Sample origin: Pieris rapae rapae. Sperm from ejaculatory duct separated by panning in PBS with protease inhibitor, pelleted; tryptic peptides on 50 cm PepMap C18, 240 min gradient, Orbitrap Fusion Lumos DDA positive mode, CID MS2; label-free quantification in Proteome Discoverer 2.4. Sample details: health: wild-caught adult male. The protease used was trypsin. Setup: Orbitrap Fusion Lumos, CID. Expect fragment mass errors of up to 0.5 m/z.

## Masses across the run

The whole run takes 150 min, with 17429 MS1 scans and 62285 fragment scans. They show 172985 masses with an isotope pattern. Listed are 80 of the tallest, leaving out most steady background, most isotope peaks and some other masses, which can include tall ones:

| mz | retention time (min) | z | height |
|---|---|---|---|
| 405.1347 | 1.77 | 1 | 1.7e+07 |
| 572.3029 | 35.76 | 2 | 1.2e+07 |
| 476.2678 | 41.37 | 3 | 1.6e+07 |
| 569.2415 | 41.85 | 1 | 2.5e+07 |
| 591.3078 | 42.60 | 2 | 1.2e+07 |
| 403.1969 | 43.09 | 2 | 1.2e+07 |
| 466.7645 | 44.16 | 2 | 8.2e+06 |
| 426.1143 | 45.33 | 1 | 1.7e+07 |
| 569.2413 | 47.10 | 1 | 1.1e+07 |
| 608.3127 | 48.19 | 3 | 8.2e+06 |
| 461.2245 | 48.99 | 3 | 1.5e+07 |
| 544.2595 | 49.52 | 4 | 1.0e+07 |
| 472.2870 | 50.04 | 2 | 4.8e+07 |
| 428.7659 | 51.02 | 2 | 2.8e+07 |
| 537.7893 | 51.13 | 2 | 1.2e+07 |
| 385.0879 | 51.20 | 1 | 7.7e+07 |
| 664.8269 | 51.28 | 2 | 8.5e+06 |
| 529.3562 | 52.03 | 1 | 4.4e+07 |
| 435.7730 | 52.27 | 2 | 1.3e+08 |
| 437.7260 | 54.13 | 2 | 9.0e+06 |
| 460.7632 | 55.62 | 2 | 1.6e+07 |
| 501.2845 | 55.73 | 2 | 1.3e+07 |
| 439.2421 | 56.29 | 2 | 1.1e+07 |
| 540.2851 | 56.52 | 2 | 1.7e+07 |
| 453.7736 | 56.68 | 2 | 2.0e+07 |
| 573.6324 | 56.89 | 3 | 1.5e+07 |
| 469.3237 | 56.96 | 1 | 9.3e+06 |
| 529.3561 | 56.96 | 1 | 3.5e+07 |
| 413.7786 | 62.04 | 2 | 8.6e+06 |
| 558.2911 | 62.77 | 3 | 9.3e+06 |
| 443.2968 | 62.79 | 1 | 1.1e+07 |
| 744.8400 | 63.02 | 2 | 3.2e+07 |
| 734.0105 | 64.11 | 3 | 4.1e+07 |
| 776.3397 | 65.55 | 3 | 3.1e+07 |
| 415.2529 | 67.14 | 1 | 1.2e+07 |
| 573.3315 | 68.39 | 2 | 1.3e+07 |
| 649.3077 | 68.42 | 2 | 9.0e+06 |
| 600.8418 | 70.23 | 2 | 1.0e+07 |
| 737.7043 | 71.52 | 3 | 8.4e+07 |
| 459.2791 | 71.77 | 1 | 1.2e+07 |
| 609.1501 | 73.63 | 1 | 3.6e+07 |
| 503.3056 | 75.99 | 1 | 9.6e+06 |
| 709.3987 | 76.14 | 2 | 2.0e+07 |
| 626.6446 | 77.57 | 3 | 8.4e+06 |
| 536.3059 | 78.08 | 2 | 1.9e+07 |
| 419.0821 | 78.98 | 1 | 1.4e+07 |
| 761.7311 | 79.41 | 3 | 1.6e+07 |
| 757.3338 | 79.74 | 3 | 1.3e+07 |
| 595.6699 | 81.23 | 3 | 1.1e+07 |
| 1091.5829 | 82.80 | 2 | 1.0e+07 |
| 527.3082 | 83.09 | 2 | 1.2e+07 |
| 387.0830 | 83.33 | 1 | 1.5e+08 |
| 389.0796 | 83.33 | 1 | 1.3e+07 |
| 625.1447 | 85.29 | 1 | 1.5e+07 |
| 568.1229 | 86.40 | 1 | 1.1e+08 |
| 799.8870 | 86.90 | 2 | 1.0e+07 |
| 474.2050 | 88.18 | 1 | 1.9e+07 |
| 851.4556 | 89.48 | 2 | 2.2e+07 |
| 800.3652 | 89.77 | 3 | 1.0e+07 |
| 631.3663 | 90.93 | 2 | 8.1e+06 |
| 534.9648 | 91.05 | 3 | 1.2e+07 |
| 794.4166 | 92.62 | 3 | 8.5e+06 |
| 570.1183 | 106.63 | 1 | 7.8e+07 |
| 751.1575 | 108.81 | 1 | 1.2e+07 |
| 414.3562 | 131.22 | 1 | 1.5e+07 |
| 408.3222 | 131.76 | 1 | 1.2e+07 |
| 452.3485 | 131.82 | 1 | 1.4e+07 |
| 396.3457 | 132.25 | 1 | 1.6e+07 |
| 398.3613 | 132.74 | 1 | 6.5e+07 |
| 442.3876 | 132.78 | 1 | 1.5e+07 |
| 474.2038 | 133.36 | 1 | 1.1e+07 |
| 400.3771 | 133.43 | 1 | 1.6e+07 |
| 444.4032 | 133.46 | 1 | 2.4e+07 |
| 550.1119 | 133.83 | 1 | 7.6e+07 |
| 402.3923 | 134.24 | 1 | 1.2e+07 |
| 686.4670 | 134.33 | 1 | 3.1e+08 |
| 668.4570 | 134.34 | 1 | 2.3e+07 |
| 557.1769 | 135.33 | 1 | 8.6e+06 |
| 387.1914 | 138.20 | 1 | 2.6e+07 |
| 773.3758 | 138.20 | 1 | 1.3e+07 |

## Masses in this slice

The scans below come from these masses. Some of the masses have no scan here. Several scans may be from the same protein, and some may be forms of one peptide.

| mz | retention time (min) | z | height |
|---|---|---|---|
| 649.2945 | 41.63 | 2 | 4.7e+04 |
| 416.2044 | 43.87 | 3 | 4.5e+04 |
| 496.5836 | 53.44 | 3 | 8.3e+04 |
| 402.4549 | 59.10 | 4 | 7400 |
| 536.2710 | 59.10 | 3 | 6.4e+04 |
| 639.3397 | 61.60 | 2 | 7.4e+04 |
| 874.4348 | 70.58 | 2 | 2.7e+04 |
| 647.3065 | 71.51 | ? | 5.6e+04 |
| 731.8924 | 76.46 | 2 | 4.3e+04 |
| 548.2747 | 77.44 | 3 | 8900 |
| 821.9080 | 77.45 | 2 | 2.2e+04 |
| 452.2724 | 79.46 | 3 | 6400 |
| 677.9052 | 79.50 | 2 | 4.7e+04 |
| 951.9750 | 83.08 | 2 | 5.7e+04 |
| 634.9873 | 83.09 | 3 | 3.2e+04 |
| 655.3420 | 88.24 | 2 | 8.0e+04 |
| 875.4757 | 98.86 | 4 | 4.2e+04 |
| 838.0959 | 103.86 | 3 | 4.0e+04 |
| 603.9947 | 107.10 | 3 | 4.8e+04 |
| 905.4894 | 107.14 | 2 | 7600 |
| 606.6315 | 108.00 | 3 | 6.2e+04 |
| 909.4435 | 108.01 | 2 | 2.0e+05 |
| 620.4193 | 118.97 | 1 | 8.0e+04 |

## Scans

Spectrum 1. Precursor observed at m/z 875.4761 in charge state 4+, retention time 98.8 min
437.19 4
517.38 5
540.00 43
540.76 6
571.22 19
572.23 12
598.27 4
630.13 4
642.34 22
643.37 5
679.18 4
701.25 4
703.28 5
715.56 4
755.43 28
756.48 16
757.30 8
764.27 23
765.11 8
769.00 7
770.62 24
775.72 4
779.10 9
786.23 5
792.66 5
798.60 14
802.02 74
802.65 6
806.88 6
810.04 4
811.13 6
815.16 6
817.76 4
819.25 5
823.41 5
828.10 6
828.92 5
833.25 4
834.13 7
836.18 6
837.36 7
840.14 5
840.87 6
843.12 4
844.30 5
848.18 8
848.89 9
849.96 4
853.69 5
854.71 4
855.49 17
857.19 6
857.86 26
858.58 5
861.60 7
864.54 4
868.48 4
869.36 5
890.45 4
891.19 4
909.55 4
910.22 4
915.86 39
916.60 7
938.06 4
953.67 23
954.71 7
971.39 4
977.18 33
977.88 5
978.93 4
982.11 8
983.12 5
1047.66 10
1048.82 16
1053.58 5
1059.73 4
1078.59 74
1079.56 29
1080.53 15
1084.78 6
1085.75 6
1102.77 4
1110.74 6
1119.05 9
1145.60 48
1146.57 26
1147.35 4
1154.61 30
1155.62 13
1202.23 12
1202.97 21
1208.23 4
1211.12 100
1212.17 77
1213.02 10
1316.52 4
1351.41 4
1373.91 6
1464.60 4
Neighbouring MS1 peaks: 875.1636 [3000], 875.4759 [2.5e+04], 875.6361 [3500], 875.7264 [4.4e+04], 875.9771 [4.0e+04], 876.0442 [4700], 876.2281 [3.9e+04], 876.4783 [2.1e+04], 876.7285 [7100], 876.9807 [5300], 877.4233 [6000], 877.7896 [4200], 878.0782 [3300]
Call: IRC[+57.0215]EAEGSQLIVPHSLDEADSIPLLIAPILTK [almost certain, 98%]
From: C-type lectin domain-containing protein (PIBRA_LOCUS7486, A0A9P0XAK5, Pieris brassicae)
Explained peaks: 571.22 -> y(5)+; 642.34 -> y(6)+; 755.43 -> y(7)+; 868.48 -> y(8)+; 1078.59 -> y(10)+; 540.00 -> y(10)++; 630.13 -> b(5)+; 953.67 -> b(17)++; 1053.58 -> b(19)++; 1154.61 -> b(21)++; 1211.12 -> b(22)++; 915.86 -> b(25)+++; 977.18 -> b(27)+++; 1145.60 -> b(21)-H2O++; 1202.23 -> b(22)-H2O++; 643.37 -> y(6)+ isotope; 756.48 -> y(7)+ isotope; 1079.56 -> y(10)+ isotope

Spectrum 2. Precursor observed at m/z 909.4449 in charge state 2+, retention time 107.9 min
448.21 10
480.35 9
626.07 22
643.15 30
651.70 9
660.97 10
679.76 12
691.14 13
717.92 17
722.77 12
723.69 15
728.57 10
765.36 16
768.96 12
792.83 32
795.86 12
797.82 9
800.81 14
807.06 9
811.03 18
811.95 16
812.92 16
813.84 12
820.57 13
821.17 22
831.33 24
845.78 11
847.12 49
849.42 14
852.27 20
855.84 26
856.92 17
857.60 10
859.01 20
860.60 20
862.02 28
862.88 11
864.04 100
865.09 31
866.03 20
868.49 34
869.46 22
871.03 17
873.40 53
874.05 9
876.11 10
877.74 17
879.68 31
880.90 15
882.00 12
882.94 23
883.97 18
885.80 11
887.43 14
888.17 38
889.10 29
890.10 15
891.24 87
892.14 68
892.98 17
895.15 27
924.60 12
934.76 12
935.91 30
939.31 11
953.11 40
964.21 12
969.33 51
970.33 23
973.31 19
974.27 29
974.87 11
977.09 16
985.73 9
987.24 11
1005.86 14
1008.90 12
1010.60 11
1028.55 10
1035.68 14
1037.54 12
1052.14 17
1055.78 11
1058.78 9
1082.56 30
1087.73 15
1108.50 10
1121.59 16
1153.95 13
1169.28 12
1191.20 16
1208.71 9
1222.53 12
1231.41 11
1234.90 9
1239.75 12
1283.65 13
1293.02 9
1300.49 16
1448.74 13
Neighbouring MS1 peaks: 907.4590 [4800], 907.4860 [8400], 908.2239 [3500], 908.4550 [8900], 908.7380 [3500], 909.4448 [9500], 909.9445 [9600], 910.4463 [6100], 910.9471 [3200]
Call: TPGDFAFLGFSDIFQR [highly likely, 90%]
From: C-type lectin domain-containing protein (PIBRA_LOCUS7486, A0A9P0XAK5, Pieris brassicae)
Explained peaks: 765.36 -> y(6)+; 969.33 -> y(8)+; 1082.56 -> y(9)+; 1300.49 -> y(11)+; 849.42 -> b(8)+; 831.33 -> b(8)-H2O+; 970.33 -> y(8)+ isotope

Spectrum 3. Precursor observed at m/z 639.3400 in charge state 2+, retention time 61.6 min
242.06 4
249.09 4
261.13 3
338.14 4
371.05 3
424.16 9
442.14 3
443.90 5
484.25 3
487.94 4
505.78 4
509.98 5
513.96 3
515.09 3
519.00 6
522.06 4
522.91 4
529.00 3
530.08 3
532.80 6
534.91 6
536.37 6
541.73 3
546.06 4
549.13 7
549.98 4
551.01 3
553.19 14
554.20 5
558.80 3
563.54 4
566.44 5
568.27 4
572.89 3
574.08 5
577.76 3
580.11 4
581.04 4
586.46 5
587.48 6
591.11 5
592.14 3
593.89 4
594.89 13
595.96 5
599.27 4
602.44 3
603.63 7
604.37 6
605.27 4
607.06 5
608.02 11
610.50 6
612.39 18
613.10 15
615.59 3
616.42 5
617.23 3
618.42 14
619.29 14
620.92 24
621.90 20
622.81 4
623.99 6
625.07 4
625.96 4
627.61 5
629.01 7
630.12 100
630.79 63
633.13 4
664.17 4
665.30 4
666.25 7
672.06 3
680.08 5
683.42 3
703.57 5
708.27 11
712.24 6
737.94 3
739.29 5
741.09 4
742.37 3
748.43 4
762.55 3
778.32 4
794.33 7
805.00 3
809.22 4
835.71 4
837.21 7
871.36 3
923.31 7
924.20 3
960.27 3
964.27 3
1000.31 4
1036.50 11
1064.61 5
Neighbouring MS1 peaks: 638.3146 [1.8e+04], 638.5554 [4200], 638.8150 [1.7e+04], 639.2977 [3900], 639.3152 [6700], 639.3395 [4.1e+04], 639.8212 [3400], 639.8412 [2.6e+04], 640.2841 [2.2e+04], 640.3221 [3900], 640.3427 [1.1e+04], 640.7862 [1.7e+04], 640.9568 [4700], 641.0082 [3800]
Call: QLLEQIEYNK [almost certain, 99%]
From: Trichohyalin-plectin-homology domain-containing protein (PMACD_LOCUS1776, A0A821MKF4, Pieris macdunnoughi)
Explained peaks: 261.13 -> y(2)+; 424.16 -> y(3)+; 553.19 -> y(4)+; 666.25 -> y(5)+; 794.33 -> y(6)+; 923.31 -> y(7)+; 1036.50 -> y(8)+; 242.06 -> b(2)+; 484.25 -> b(4)+; 612.39 -> b(5)+; 338.14 -> b(3)-NH3+; 708.27 -> b(6)-NH3+; 630.12 -> p-H2O++; 554.20 -> y(4)+ isotope; 924.20 -> y(7)+ isotope

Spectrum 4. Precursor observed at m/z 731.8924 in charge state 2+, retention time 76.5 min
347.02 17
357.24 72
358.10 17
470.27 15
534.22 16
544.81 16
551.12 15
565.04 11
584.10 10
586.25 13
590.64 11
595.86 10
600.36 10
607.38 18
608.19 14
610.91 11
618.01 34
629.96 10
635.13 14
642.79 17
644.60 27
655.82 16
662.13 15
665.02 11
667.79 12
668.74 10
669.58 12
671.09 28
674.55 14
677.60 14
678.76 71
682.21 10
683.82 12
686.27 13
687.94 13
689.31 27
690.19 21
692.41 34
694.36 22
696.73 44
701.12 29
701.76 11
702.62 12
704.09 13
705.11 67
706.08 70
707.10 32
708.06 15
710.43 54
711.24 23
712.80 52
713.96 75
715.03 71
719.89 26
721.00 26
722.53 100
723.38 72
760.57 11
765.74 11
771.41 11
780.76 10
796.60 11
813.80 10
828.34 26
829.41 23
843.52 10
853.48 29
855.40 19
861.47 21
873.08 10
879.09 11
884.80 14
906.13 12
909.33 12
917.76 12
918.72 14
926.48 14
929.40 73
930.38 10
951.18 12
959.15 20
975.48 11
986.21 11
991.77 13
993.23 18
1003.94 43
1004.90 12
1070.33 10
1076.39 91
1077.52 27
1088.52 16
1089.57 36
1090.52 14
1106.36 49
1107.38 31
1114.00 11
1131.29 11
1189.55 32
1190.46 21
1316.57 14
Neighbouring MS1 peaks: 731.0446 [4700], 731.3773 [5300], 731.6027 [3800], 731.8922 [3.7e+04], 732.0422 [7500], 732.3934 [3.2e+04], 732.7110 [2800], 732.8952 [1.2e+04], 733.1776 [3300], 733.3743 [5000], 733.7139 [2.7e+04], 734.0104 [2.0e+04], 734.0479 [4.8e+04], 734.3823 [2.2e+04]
Call: SSVIFTDENLPIK [almost certain, 99%]
From: Serpin domain-containing protein (PIBRA_LOCUS6413, A0A9P0XCF0, Pieris brassicae)
Explained peaks: 357.24 -> y(3)+; 470.27 -> y(4)+; 584.10 -> y(5)+; 828.34 -> y(7)+; 929.40 -> y(8)+; 1076.39 -> y(9)+; 1189.55 -> y(10)+; 534.22 -> b(5)+; 635.13 -> b(6)+; 993.23 -> b(9)+; 1106.36 -> b(10)+; 1316.57 -> b(12)+; 1088.52 -> b(10)-H2O+; 722.53 -> p-H2O++; 358.10 -> y(3)+ isotope; 930.38 -> y(8)+ isotope; 1077.52 -> y(9)+ isotope; 1107.38 -> b(10)+ isotope; 1190.46 -> y(10)+ isotope

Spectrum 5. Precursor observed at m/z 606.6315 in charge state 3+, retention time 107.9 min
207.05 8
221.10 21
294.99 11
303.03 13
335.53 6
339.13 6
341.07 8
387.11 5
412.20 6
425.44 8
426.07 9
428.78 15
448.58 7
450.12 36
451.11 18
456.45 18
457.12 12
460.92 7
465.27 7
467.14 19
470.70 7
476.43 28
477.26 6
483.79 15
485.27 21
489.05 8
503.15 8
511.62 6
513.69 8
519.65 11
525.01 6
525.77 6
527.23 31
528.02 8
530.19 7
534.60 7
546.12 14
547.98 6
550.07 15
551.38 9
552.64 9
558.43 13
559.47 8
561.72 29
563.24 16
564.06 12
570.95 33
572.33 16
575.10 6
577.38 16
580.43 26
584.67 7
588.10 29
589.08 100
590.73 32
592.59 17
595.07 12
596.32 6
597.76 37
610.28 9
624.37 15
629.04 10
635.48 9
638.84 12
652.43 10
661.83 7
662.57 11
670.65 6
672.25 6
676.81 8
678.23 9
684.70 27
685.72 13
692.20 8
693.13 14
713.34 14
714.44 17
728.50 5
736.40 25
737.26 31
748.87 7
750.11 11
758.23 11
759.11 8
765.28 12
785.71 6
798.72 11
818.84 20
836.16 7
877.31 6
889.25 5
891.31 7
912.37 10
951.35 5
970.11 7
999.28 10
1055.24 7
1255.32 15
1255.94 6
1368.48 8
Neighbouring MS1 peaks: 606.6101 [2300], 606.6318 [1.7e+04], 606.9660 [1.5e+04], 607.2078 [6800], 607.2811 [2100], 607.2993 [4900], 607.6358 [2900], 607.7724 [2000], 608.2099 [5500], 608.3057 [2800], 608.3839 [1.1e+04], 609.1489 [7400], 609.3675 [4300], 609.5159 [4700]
Call: TPGDFAFLGFSDIFQR [almost certain, 99%]
From: C-type lectin domain-containing protein (PIBRA_LOCUS7486, A0A9P0XAK5, Pieris brassicae)
Explained peaks: 303.03 -> y(2)+; 450.12 -> y(3)+; 563.24 -> y(4)+; 678.23 -> y(5)+; 765.28 -> y(6)+; 912.37 -> y(7)+; 485.27 -> y(8)++; 589.08 -> b(6)+; 736.40 -> b(7)+; 527.23 -> b(10)++; 570.95 -> b(11)++; 1255.32 -> b(12)+; 1368.48 -> b(13)+; 684.70 -> b(13)++; 758.23 -> b(14)++; 546.12 -> y(4)-NH3+; 951.35 -> y(8)-H2O+; 561.72 -> b(11)-H2O++

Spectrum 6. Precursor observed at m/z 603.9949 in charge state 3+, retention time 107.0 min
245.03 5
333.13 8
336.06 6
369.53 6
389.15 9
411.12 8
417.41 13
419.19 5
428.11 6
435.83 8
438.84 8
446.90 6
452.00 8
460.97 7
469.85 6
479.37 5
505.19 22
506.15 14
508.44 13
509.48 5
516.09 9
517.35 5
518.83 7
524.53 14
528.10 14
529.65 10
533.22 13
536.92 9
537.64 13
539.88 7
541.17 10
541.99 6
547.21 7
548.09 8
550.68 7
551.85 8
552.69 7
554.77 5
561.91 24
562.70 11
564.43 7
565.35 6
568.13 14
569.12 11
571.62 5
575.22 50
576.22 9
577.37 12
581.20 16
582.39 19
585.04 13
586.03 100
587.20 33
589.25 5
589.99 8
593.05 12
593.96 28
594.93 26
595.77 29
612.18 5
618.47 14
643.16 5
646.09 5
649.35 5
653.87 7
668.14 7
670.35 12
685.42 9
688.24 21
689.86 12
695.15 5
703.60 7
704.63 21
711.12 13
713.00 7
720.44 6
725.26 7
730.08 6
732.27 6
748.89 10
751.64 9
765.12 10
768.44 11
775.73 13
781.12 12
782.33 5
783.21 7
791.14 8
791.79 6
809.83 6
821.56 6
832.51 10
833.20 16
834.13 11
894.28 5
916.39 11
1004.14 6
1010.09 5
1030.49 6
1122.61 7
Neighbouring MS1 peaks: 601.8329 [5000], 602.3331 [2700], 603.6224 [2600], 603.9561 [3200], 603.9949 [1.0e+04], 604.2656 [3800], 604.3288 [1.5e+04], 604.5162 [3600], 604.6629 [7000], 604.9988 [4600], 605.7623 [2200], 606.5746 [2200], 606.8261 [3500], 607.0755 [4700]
Call: GSGLHDTILDLLWELK [almost certain, 99%]
From: C-type lectin domain-containing protein (PIBRA_LOCUS7486, A0A9P0XAK5, Pieris brassicae)
Explained peaks: 389.15 -> y(3)+; 575.22 -> y(4)+; 688.24 -> y(5)+; 916.39 -> y(7)+; 748.89 -> y(12)++; 505.19 -> b(10)++; 1122.61 -> b(11)+; 561.91 -> b(11)++; 618.47 -> b(12)++; 832.51 -> b(15)++; 670.35 -> y(5)-H2O+; 438.84 -> b(9)-H2O++; 576.22 -> y(4)+ isotope

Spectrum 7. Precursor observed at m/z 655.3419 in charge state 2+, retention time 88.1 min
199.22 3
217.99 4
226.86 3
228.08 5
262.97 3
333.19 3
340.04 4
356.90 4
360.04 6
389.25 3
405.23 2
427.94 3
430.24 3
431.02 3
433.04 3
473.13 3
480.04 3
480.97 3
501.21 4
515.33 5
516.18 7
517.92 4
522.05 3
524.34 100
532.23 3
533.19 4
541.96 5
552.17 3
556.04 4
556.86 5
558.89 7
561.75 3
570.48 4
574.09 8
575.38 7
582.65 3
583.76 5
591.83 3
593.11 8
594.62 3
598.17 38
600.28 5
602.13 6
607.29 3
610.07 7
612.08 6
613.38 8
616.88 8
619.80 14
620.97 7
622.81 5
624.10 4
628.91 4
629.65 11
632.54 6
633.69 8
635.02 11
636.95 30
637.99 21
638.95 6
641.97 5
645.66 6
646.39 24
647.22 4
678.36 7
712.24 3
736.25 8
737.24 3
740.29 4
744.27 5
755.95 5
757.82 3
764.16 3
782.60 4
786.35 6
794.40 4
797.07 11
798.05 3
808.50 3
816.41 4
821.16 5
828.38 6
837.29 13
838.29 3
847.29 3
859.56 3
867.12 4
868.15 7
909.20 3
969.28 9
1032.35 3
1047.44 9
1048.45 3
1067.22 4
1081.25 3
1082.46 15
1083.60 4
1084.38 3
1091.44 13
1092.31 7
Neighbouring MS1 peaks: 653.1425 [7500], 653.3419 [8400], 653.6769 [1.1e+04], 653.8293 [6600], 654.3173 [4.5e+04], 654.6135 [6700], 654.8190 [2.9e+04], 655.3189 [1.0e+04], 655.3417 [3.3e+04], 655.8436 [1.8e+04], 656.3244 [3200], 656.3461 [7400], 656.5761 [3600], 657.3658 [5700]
Call: DFPLTGYIEVR [almost certain, 98%]
From: NADH dehydrogenase [ubiquinone] iron-sulfur protein 3, mitochondrial (PIBRA_LOCUS7624, A0A9P0TGG7, Pieris brassicae)
Explained peaks: 516.18 -> y(4)+; 736.25 -> y(6)+; 837.29 -> y(7)+; 1047.44 -> y(9)+; 524.34 -> y(9)++; 598.17 -> y(10)++; 262.97 -> b(2)+; 360.04 -> b(3)+; 473.13 -> b(4)+; 574.09 -> b(5)+; 646.39 -> p-H2O++; 737.24 -> y(6)+ isotope; 838.29 -> y(7)+ isotope; 1048.45 -> y(9)+ isotope

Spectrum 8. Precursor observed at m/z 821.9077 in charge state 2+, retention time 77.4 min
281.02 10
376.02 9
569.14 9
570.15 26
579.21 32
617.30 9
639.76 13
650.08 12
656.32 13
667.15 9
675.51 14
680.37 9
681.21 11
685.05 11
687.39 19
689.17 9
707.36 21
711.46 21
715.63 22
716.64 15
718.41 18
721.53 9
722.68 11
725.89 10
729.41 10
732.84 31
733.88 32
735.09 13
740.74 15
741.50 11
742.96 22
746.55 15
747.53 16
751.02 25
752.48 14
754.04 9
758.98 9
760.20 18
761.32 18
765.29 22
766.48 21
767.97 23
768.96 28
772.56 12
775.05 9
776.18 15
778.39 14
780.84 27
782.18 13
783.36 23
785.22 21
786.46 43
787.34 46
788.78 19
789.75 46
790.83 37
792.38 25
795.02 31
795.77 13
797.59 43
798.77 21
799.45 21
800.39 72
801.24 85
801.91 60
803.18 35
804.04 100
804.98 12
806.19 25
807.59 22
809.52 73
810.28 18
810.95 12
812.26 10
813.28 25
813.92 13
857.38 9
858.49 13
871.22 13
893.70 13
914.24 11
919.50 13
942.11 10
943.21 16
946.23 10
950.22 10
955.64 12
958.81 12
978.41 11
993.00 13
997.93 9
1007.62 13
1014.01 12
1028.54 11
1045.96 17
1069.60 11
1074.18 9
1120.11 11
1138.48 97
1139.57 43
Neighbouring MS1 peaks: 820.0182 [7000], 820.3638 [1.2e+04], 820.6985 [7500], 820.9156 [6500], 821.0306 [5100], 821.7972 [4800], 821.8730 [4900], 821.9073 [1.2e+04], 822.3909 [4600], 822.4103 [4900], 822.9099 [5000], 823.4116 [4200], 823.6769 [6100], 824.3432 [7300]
Call: LVYEPVEYAQEFR [highly likely, 90%]
From: NADH dehydrogenase [ubiquinone] iron-sulfur protein 3, mitochondrial (PIBRA_LOCUS7624, A0A9P0TGG7, Pieris brassicae)
Explained peaks: 579.21 -> y(4)+; 650.08 -> y(5)+; 1138.48 -> y(9)+; 376.02 -> b(3)+; 1139.57 -> y(9)+ isotope

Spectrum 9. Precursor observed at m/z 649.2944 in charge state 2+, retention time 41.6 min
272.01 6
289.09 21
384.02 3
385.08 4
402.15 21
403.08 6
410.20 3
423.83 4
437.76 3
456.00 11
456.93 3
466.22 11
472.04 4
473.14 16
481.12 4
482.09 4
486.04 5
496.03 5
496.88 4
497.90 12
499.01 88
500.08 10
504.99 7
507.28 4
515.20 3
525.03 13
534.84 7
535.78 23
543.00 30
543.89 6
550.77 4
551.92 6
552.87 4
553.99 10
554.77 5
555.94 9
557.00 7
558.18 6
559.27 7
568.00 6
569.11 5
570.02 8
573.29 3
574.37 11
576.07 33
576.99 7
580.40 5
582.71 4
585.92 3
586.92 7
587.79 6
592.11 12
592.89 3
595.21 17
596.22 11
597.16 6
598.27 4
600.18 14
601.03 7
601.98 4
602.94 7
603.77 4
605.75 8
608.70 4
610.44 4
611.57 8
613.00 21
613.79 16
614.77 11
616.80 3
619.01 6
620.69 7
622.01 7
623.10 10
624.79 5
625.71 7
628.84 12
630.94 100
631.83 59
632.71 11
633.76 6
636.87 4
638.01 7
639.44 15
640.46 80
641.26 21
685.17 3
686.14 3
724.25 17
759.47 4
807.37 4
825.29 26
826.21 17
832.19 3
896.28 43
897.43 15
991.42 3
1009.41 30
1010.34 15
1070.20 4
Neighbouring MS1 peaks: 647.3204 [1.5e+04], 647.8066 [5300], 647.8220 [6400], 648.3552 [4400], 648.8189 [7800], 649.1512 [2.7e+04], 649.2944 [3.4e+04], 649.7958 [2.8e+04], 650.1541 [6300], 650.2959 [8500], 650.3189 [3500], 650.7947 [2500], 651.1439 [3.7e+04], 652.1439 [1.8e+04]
Call: C[+57.0215]QLATEEYQR [almost certain, 99%]
From: Trichohyalin-plectin-homology domain-containing protein (PMACD_LOCUS1776, A0A821MKF4, Pieris macdunnoughi)
Explained peaks: 466.22 -> y(3)+; 595.21 -> y(4)+; 724.25 -> y(5)+; 825.29 -> y(6)+; 896.28 -> y(7)+; 1009.41 -> y(8)+; 289.09 -> b(2)+; 402.15 -> b(3)+; 473.14 -> b(4)+; 832.19 -> b(7)+; 807.37 -> y(6)-H2O+; 991.42 -> y(8)-H2O+; 272.01 -> b(2)-NH3+; 384.02 -> b(3)-H2O+; 385.08 -> b(3)-NH3+; 685.17 -> b(6)-H2O+; 640.46 -> p-H2O++; 403.08 -> b(3)+ isotope; 826.21 -> y(6)+ isotope; 897.43 -> y(7)+ isotope; 1010.34 -> y(8)+ isotope

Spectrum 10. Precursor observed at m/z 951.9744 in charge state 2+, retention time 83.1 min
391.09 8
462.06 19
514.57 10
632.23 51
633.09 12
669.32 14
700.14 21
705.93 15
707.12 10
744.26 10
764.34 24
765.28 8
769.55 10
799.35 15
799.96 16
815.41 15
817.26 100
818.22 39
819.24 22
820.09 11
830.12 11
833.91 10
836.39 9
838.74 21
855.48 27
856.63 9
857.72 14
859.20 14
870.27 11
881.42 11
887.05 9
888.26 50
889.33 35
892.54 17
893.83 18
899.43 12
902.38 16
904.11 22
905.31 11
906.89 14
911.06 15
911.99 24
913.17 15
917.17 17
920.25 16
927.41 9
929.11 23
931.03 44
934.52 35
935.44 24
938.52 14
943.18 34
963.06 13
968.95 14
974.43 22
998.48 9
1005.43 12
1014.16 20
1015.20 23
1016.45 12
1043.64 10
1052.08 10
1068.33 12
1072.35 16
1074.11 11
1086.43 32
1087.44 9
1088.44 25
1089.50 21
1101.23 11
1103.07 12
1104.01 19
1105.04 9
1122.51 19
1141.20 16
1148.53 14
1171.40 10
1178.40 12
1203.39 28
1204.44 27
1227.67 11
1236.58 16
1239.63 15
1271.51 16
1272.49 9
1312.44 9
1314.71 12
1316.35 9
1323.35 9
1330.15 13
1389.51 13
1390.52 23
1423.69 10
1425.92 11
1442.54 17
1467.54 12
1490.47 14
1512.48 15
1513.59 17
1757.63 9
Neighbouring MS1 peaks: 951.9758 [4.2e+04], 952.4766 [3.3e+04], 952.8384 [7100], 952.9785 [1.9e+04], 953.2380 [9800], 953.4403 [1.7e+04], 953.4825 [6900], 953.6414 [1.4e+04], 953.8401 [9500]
Call: LIADTWDSLAGQGLADEK [almost certain, 99%]
From: Trichohyalin-plectin-homology domain-containing protein (PMACD_LOCUS1776, A0A821MKF4, Pieris macdunnoughi)
Explained peaks: 391.09 -> y(3)+; 462.06 -> y(4)+; 632.23 -> y(6)+; 817.26 -> y(8)+; 888.26 -> y(9)+; 1088.44 -> y(11)+; 1203.39 -> y(12)+; 1389.51 -> y(13)+; 1490.47 -> y(14)+; 838.74 -> y(16)++; 700.14 -> b(6)+; 902.38 -> b(8)+; 1086.43 -> b(10)+; 1271.51 -> b(12)+; 870.27 -> y(9)-H2O+; 1068.33 -> b(10)-H2O+; 943.18 -> p-H2O++; 633.09 -> y(6)+ isotope; 818.22 -> y(8)+ isotope; 889.33 -> y(9)+ isotope; 1087.44 -> b(10)+ isotope; 1089.50 -> y(11)+ isotope; 1272.49 -> b(12)+ isotope

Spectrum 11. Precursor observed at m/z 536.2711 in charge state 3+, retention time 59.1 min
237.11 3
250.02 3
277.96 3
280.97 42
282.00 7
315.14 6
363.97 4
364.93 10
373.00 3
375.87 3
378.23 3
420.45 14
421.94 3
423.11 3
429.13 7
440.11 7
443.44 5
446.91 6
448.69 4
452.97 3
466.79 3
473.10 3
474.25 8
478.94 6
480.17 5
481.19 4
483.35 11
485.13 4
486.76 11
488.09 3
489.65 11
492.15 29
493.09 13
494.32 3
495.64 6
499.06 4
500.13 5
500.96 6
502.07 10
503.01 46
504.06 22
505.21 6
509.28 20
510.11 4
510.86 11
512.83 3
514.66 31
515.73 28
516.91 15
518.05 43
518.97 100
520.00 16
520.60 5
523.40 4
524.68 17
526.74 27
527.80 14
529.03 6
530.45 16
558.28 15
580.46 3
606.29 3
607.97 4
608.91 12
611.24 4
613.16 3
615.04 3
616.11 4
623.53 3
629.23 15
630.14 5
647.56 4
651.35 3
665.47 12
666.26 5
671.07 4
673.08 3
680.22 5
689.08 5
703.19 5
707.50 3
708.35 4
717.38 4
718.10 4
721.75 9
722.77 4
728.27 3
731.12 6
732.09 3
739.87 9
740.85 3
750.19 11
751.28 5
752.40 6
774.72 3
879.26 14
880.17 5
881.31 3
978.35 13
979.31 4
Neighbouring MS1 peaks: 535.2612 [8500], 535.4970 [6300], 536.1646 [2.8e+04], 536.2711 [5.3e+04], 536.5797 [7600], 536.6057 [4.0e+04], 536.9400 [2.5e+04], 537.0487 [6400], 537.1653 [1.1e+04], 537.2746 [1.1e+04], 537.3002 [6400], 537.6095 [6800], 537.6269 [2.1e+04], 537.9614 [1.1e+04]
Call: RPFFSDEVHPFTK [almost certain, 99%]
From: Trichohyalin-plectin-homology domain-containing protein (PMACD_LOCUS1776, A0A821MKF4, Pieris macdunnoughi)
Explained peaks: 492.15 -> y(4)+; 629.23 -> y(5)+; 728.27 -> y(6)+; 364.93 -> y(6)++; 486.76 -> y(8)++; 750.19 -> b(6)+; 879.26 -> b(7)+; 978.35 -> b(8)+; 489.65 -> b(8)++; 558.28 -> b(9)++; 474.25 -> y(4)-H2O+; 721.75 -> b(12)-H2O++; 630.14 -> y(5)+ isotope; 751.28 -> b(6)+ isotope; 880.17 -> b(7)+ isotope; 979.31 -> b(8)+ isotope

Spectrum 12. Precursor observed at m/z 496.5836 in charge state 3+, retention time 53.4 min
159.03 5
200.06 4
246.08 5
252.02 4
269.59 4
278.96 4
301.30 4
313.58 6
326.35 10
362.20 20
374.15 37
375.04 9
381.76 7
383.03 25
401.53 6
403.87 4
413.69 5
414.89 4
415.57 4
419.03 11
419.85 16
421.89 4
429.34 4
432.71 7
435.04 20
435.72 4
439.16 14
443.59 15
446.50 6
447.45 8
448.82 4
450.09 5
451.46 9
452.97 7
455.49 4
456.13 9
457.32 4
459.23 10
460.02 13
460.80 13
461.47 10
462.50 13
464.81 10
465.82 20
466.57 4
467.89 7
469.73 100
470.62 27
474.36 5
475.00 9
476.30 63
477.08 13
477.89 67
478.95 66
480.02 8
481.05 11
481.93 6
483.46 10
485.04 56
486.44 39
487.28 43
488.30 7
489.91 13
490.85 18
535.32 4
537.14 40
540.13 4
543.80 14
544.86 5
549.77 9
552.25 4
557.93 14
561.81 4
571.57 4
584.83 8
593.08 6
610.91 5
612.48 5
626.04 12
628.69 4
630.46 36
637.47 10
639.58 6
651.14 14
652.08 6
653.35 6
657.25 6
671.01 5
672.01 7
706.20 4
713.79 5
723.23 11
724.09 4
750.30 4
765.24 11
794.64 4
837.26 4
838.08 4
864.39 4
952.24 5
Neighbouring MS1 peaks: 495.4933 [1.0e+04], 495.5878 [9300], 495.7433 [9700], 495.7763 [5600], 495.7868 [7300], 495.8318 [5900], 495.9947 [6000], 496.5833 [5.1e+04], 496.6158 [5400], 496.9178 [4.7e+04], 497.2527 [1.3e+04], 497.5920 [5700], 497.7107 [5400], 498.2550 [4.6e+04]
Call: LHTEAVNWYQAR [almost certain, 99%]
From: C-type lectin domain-containing protein (PIBRA_LOCUS7486, A0A9P0XAK5, Pieris brassicae)
Explained peaks: 246.08 -> y(2)+; 374.15 -> y(3)+; 537.14 -> y(4)+; 723.23 -> y(5)+; 362.20 -> y(5)++; 837.26 -> y(6)+; 419.03 -> y(6)++; 481.05 -> b(4)+; 552.25 -> b(5)+; 651.14 -> b(6)+; 326.35 -> b(6)++; 765.24 -> b(7)+; 383.03 -> b(7)++; 476.30 -> b(8)++; 557.93 -> b(9)++; 490.85 -> p-H2O+++; 159.03 -> immonium W; 375.04 -> y(3)+ isotope; 652.08 -> b(6)+ isotope; 724.09 -> y(5)+ isotope

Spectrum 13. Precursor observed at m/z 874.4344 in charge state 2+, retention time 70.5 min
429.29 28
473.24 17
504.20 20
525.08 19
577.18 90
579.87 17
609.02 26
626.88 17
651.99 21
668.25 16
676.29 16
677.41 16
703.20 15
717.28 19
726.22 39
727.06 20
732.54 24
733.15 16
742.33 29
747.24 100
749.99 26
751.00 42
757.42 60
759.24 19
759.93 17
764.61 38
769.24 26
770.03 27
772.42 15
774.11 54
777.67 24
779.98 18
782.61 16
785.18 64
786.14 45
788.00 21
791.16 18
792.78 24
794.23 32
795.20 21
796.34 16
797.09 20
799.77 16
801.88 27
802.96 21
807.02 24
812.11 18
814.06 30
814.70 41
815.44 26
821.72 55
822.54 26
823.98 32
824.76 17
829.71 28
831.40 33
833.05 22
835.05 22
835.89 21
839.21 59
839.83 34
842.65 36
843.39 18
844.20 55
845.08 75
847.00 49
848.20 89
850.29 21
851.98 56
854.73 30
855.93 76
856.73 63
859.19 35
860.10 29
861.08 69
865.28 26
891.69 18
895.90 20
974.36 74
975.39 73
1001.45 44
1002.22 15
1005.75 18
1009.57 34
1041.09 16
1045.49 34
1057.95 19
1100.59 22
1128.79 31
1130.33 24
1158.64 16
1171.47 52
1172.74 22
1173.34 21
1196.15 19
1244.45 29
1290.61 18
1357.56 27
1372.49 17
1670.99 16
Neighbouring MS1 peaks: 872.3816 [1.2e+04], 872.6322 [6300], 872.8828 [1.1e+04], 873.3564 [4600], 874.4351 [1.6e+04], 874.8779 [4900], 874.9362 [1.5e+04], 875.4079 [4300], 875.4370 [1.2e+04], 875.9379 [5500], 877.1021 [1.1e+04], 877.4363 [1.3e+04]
Call: FVEQAQAGAVAVWEDK [almost certain, 99%]
From: Trichohyalin-plectin-homology domain-containing protein (PMACD_LOCUS1776, A0A821MKF4, Pieris macdunnoughi)
Explained peaks: 577.18 -> y(4)+; 676.29 -> y(5)+; 747.24 -> y(6)+; 974.36 -> y(9)+; 1045.49 -> y(10)+; 1173.34 -> y(11)+; 1244.45 -> y(12)+; 1372.49 -> y(13)+; 504.20 -> b(4)+; 703.20 -> b(6)+; 831.40 -> b(8)+; 1001.45 -> b(10)+; 1171.47 -> b(12)+; 1357.56 -> b(13)+; 865.28 -> p-H2O++

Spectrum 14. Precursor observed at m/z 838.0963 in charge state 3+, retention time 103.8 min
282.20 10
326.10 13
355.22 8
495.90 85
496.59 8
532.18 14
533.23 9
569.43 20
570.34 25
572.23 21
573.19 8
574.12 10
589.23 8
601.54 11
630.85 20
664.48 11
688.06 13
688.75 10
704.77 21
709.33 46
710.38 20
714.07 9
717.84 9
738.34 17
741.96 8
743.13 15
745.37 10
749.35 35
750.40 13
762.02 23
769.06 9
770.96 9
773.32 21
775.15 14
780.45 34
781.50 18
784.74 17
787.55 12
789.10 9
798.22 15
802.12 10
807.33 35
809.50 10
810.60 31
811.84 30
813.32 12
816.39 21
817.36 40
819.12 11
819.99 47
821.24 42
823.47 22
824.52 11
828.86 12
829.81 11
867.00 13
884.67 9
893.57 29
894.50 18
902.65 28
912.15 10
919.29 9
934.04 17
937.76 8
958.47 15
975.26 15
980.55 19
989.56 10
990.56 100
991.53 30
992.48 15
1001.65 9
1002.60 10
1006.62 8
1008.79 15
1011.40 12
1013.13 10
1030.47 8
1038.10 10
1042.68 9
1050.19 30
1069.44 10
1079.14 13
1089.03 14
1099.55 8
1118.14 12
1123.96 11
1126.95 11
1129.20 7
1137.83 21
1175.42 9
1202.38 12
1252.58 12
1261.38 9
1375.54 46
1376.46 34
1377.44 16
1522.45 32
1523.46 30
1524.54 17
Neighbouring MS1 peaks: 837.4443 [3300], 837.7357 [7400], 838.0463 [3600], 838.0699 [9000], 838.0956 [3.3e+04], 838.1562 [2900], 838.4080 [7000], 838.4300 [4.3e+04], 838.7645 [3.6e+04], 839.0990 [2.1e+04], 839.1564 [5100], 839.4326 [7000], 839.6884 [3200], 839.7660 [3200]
Call: VVGFADGEC[+57.0215]DPIDFPIAPAIAIPK [almost certain, 99%]
From: a variant or close relative of acetyl-CoA C-acetyltransferase (PIBRA_LOCUS10225, A0A9P0TSD6, Pieris brassicae)
Explained peaks: 709.33 -> y(7)+; 355.22 -> y(7)++; 780.45 -> y(8)+; 893.57 -> y(9)+; 990.56 -> y(10)+; 495.90 -> y(10)++; 1137.83 -> y(11)+; 569.43 -> y(11)++; 1252.58 -> y(12)+; 934.04 -> y(17)++; 1129.20 -> y(21)++; 589.23 -> b(6)+; 775.15 -> b(8)+; 1050.19 -> b(10)+; 630.85 -> b(12)++; 1375.54 -> b(13)+; 1522.45 -> b(14)+; 762.02 -> b(14)++; 810.60 -> b(15)++; 867.00 -> b(16)++; 902.65 -> b(17)++; 710.38 -> y(7)+ isotope; 781.50 -> y(8)+ isotope; 894.50 -> y(9)+ isotope; 991.53 -> y(10)+ isotope; 1376.46 -> b(13)+ isotope; 1523.46 -> b(14)+ isotope

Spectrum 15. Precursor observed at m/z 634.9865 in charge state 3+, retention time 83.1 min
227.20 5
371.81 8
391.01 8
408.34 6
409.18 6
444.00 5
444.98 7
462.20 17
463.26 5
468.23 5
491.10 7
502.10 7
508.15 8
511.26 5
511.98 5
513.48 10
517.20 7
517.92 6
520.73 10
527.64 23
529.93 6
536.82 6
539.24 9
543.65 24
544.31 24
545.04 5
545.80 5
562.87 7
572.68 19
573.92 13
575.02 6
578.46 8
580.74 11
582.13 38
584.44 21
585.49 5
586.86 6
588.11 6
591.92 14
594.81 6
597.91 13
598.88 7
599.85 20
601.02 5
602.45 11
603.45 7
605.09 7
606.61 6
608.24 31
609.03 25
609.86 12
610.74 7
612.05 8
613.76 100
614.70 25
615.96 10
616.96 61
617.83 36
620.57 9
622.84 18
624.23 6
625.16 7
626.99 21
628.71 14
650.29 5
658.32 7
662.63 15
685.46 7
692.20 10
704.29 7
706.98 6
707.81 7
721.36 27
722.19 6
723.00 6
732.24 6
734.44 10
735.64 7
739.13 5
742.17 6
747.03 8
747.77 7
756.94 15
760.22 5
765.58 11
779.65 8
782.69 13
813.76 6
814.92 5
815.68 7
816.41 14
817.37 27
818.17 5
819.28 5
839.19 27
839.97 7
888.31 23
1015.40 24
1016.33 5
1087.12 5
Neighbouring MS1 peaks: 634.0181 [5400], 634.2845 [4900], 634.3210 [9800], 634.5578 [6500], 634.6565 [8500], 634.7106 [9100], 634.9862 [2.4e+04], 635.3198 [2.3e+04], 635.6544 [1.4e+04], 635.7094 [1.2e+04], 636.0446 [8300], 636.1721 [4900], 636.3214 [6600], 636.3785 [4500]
The same neutral mass as scan 10, at another charge and at about the same time. Shared peaks include scan 10's y(3)+, y(4)+, y(8)+, y(9)+ and y(16)++.
Call: LIADTWDSLAGQGLADEK [highly likely, 90%]
From: Trichohyalin-plectin-homology domain-containing protein (PMACD_LOCUS1776, A0A821MKF4, Pieris macdunnoughi)
Explained peaks: 391.01 -> y(3)+; 462.20 -> y(4)+; 760.22 -> y(7)+; 817.37 -> y(8)+; 888.31 -> y(9)+; 602.45 -> y(12)++; 839.19 -> y(16)++; 227.20 -> b(2)+; 1015.40 -> b(9)+; 508.15 -> b(9)++; 543.65 -> b(10)++; 572.68 -> b(11)++; 721.36 -> b(14)++; 756.94 -> b(15)++; 463.26 -> y(4)+ isotope; 818.17 -> y(8)+ isotope; 1016.33 -> b(9)+ isotope

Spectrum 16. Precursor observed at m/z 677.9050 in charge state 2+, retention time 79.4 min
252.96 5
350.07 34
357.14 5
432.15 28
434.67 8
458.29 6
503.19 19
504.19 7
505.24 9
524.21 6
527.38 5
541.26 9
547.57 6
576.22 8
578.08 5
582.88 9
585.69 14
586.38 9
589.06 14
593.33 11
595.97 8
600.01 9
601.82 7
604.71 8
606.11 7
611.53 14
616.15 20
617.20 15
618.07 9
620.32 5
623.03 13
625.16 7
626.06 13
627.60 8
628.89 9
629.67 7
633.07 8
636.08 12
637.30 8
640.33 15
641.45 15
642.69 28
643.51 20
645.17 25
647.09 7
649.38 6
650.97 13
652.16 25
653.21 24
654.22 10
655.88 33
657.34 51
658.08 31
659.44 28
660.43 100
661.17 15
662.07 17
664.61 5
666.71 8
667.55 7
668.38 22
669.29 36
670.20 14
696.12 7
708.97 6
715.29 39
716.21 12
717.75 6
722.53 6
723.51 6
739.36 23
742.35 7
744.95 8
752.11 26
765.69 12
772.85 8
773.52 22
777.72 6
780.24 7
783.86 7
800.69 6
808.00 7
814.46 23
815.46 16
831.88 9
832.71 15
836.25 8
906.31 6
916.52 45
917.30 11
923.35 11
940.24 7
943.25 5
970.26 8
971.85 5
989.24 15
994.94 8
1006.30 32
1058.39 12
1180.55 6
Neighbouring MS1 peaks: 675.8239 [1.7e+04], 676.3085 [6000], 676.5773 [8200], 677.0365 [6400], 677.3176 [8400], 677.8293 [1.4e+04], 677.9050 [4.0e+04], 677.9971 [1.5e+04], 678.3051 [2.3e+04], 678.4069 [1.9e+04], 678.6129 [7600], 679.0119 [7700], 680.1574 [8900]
Call: LALNEVVIASAVR [almost certain, 99%]
From: acetyl-CoA C-acetyltransferase (PIBRA_LOCUS10225, A0A9P0TSD6, Pieris brassicae)
Explained peaks: 432.15 -> y(4)+; 503.19 -> y(5)+; 616.15 -> y(6)+; 715.29 -> y(7)+; 814.46 -> y(8)+; 541.26 -> b(5)+; 640.33 -> b(6)+; 739.36 -> b(7)+; 1180.55 -> b(12)+; 524.21 -> b(5)-NH3+; 669.29 -> p-H2O++; 504.19 -> y(5)+ isotope; 716.21 -> y(7)+ isotope; 815.46 -> y(8)+ isotope

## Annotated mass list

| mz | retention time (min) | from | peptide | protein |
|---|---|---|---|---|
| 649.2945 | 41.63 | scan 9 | C[+57.0215]QLATEEYQR | Trichohyalin-plectin-homology domain-containing protein (A0A821MKF4) |
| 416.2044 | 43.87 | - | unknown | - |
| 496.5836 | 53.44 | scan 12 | LHTEAVNWYQAR | C-type lectin domain-containing protein (A0A9P0XAK5) |
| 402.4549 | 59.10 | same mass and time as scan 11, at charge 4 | RPFFSDEVHPFTK | Trichohyalin-plectin-homology domain-containing protein (A0A821MKF4) |
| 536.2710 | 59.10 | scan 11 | RPFFSDEVHPFTK | Trichohyalin-plectin-homology domain-containing protein (A0A821MKF4) |
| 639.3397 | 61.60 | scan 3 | QLLEQIEYNK | Trichohyalin-plectin-homology domain-containing protein (A0A821MKF4) |
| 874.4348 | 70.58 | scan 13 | FVEQAQAGAVAVWEDK | Trichohyalin-plectin-homology domain-containing protein (A0A821MKF4) |
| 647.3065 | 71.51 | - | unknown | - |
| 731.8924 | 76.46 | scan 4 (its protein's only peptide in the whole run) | SSVIFTDENLPIK | Serpin domain-containing protein (A0A9P0XCF0) (rests on one peptide) |
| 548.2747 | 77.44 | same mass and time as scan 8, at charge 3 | LVYEPVEYAQEFR | NADH dehydrogenase [ubiquinone] iron-sulfur protein 3, mitochondrial (A0A9P0TGG7) |
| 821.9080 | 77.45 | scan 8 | LVYEPVEYAQEFR | NADH dehydrogenase [ubiquinone] iron-sulfur protein 3, mitochondrial (A0A9P0TGG7) |
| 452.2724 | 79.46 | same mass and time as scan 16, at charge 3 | LALNEVVIASAVR | acetyl-CoA C-acetyltransferase (A0A9P0TSD6) |
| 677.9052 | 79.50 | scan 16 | LALNEVVIASAVR | acetyl-CoA C-acetyltransferase (A0A9P0TSD6) |
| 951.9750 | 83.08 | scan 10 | LIADTWDSLAGQGLADEK | Trichohyalin-plectin-homology domain-containing protein (A0A821MKF4) |
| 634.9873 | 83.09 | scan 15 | LIADTWDSLAGQGLADEK | Trichohyalin-plectin-homology domain-containing protein (A0A821MKF4) |
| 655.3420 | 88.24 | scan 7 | DFPLTGYIEVR | NADH dehydrogenase [ubiquinone] iron-sulfur protein 3, mitochondrial (A0A9P0TGG7) |
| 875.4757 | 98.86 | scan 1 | IRC[+57.0215]EAEGSQLIVPHSLDEADSIPLLIAPILTK | C-type lectin domain-containing protein (A0A9P0XAK5) |
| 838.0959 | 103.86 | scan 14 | VVGFADGEC[+57.0215]DPIDFPIAPAIAIPK | a variant or close relative of acetyl-CoA C-acetyltransferase (A0A9P0TSD6) |
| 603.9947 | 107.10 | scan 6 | GSGLHDTILDLLWELK | C-type lectin domain-containing protein (A0A9P0XAK5) |
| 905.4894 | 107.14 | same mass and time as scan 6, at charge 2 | GSGLHDTILDLLWELK | C-type lectin domain-containing protein (A0A9P0XAK5) |
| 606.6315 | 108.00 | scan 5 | TPGDFAFLGFSDIFQR | C-type lectin domain-containing protein (A0A9P0XAK5) |
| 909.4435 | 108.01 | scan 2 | TPGDFAFLGFSDIFQR | C-type lectin domain-containing protein (A0A9P0XAK5) |
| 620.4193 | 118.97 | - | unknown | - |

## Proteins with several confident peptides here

- Scans 1, 2, 5, 6 and 12: 4 peptides of C-type lectin domain-containing protein (PIBRA_LOCUS7486, A0A9P0XAK5, Pieris brassicae). These scans cover residues 292-335, 357-372 and 479-494 of its 577 residues.
- Scans 3, 9, 10, 11, 13 and 15: 5 peptides of Trichohyalin-plectin-homology domain-containing protein (PMACD_LOCUS1776, A0A821MKF4, Pieris macdunnoughi). These scans cover residues 117-132, 306-323, 447-456, 473-482 and 490-502 of its 523 residues.
- Scans 7 and 8: 2 peptides of NADH dehydrogenase [ubiquinone] iron-sulfur protein 3, mitochondrial (PIBRA_LOCUS7624, A0A9P0TGG7, Pieris brassicae). These scans cover residues 208-218 and 226-238 of its 688 residues.
- Scans 14 and 16: 2 peptides of acetyl-CoA C-acetyltransferase (PIBRA_LOCUS10225, A0A9P0TSD6, Pieris brassicae) or of its close relatives.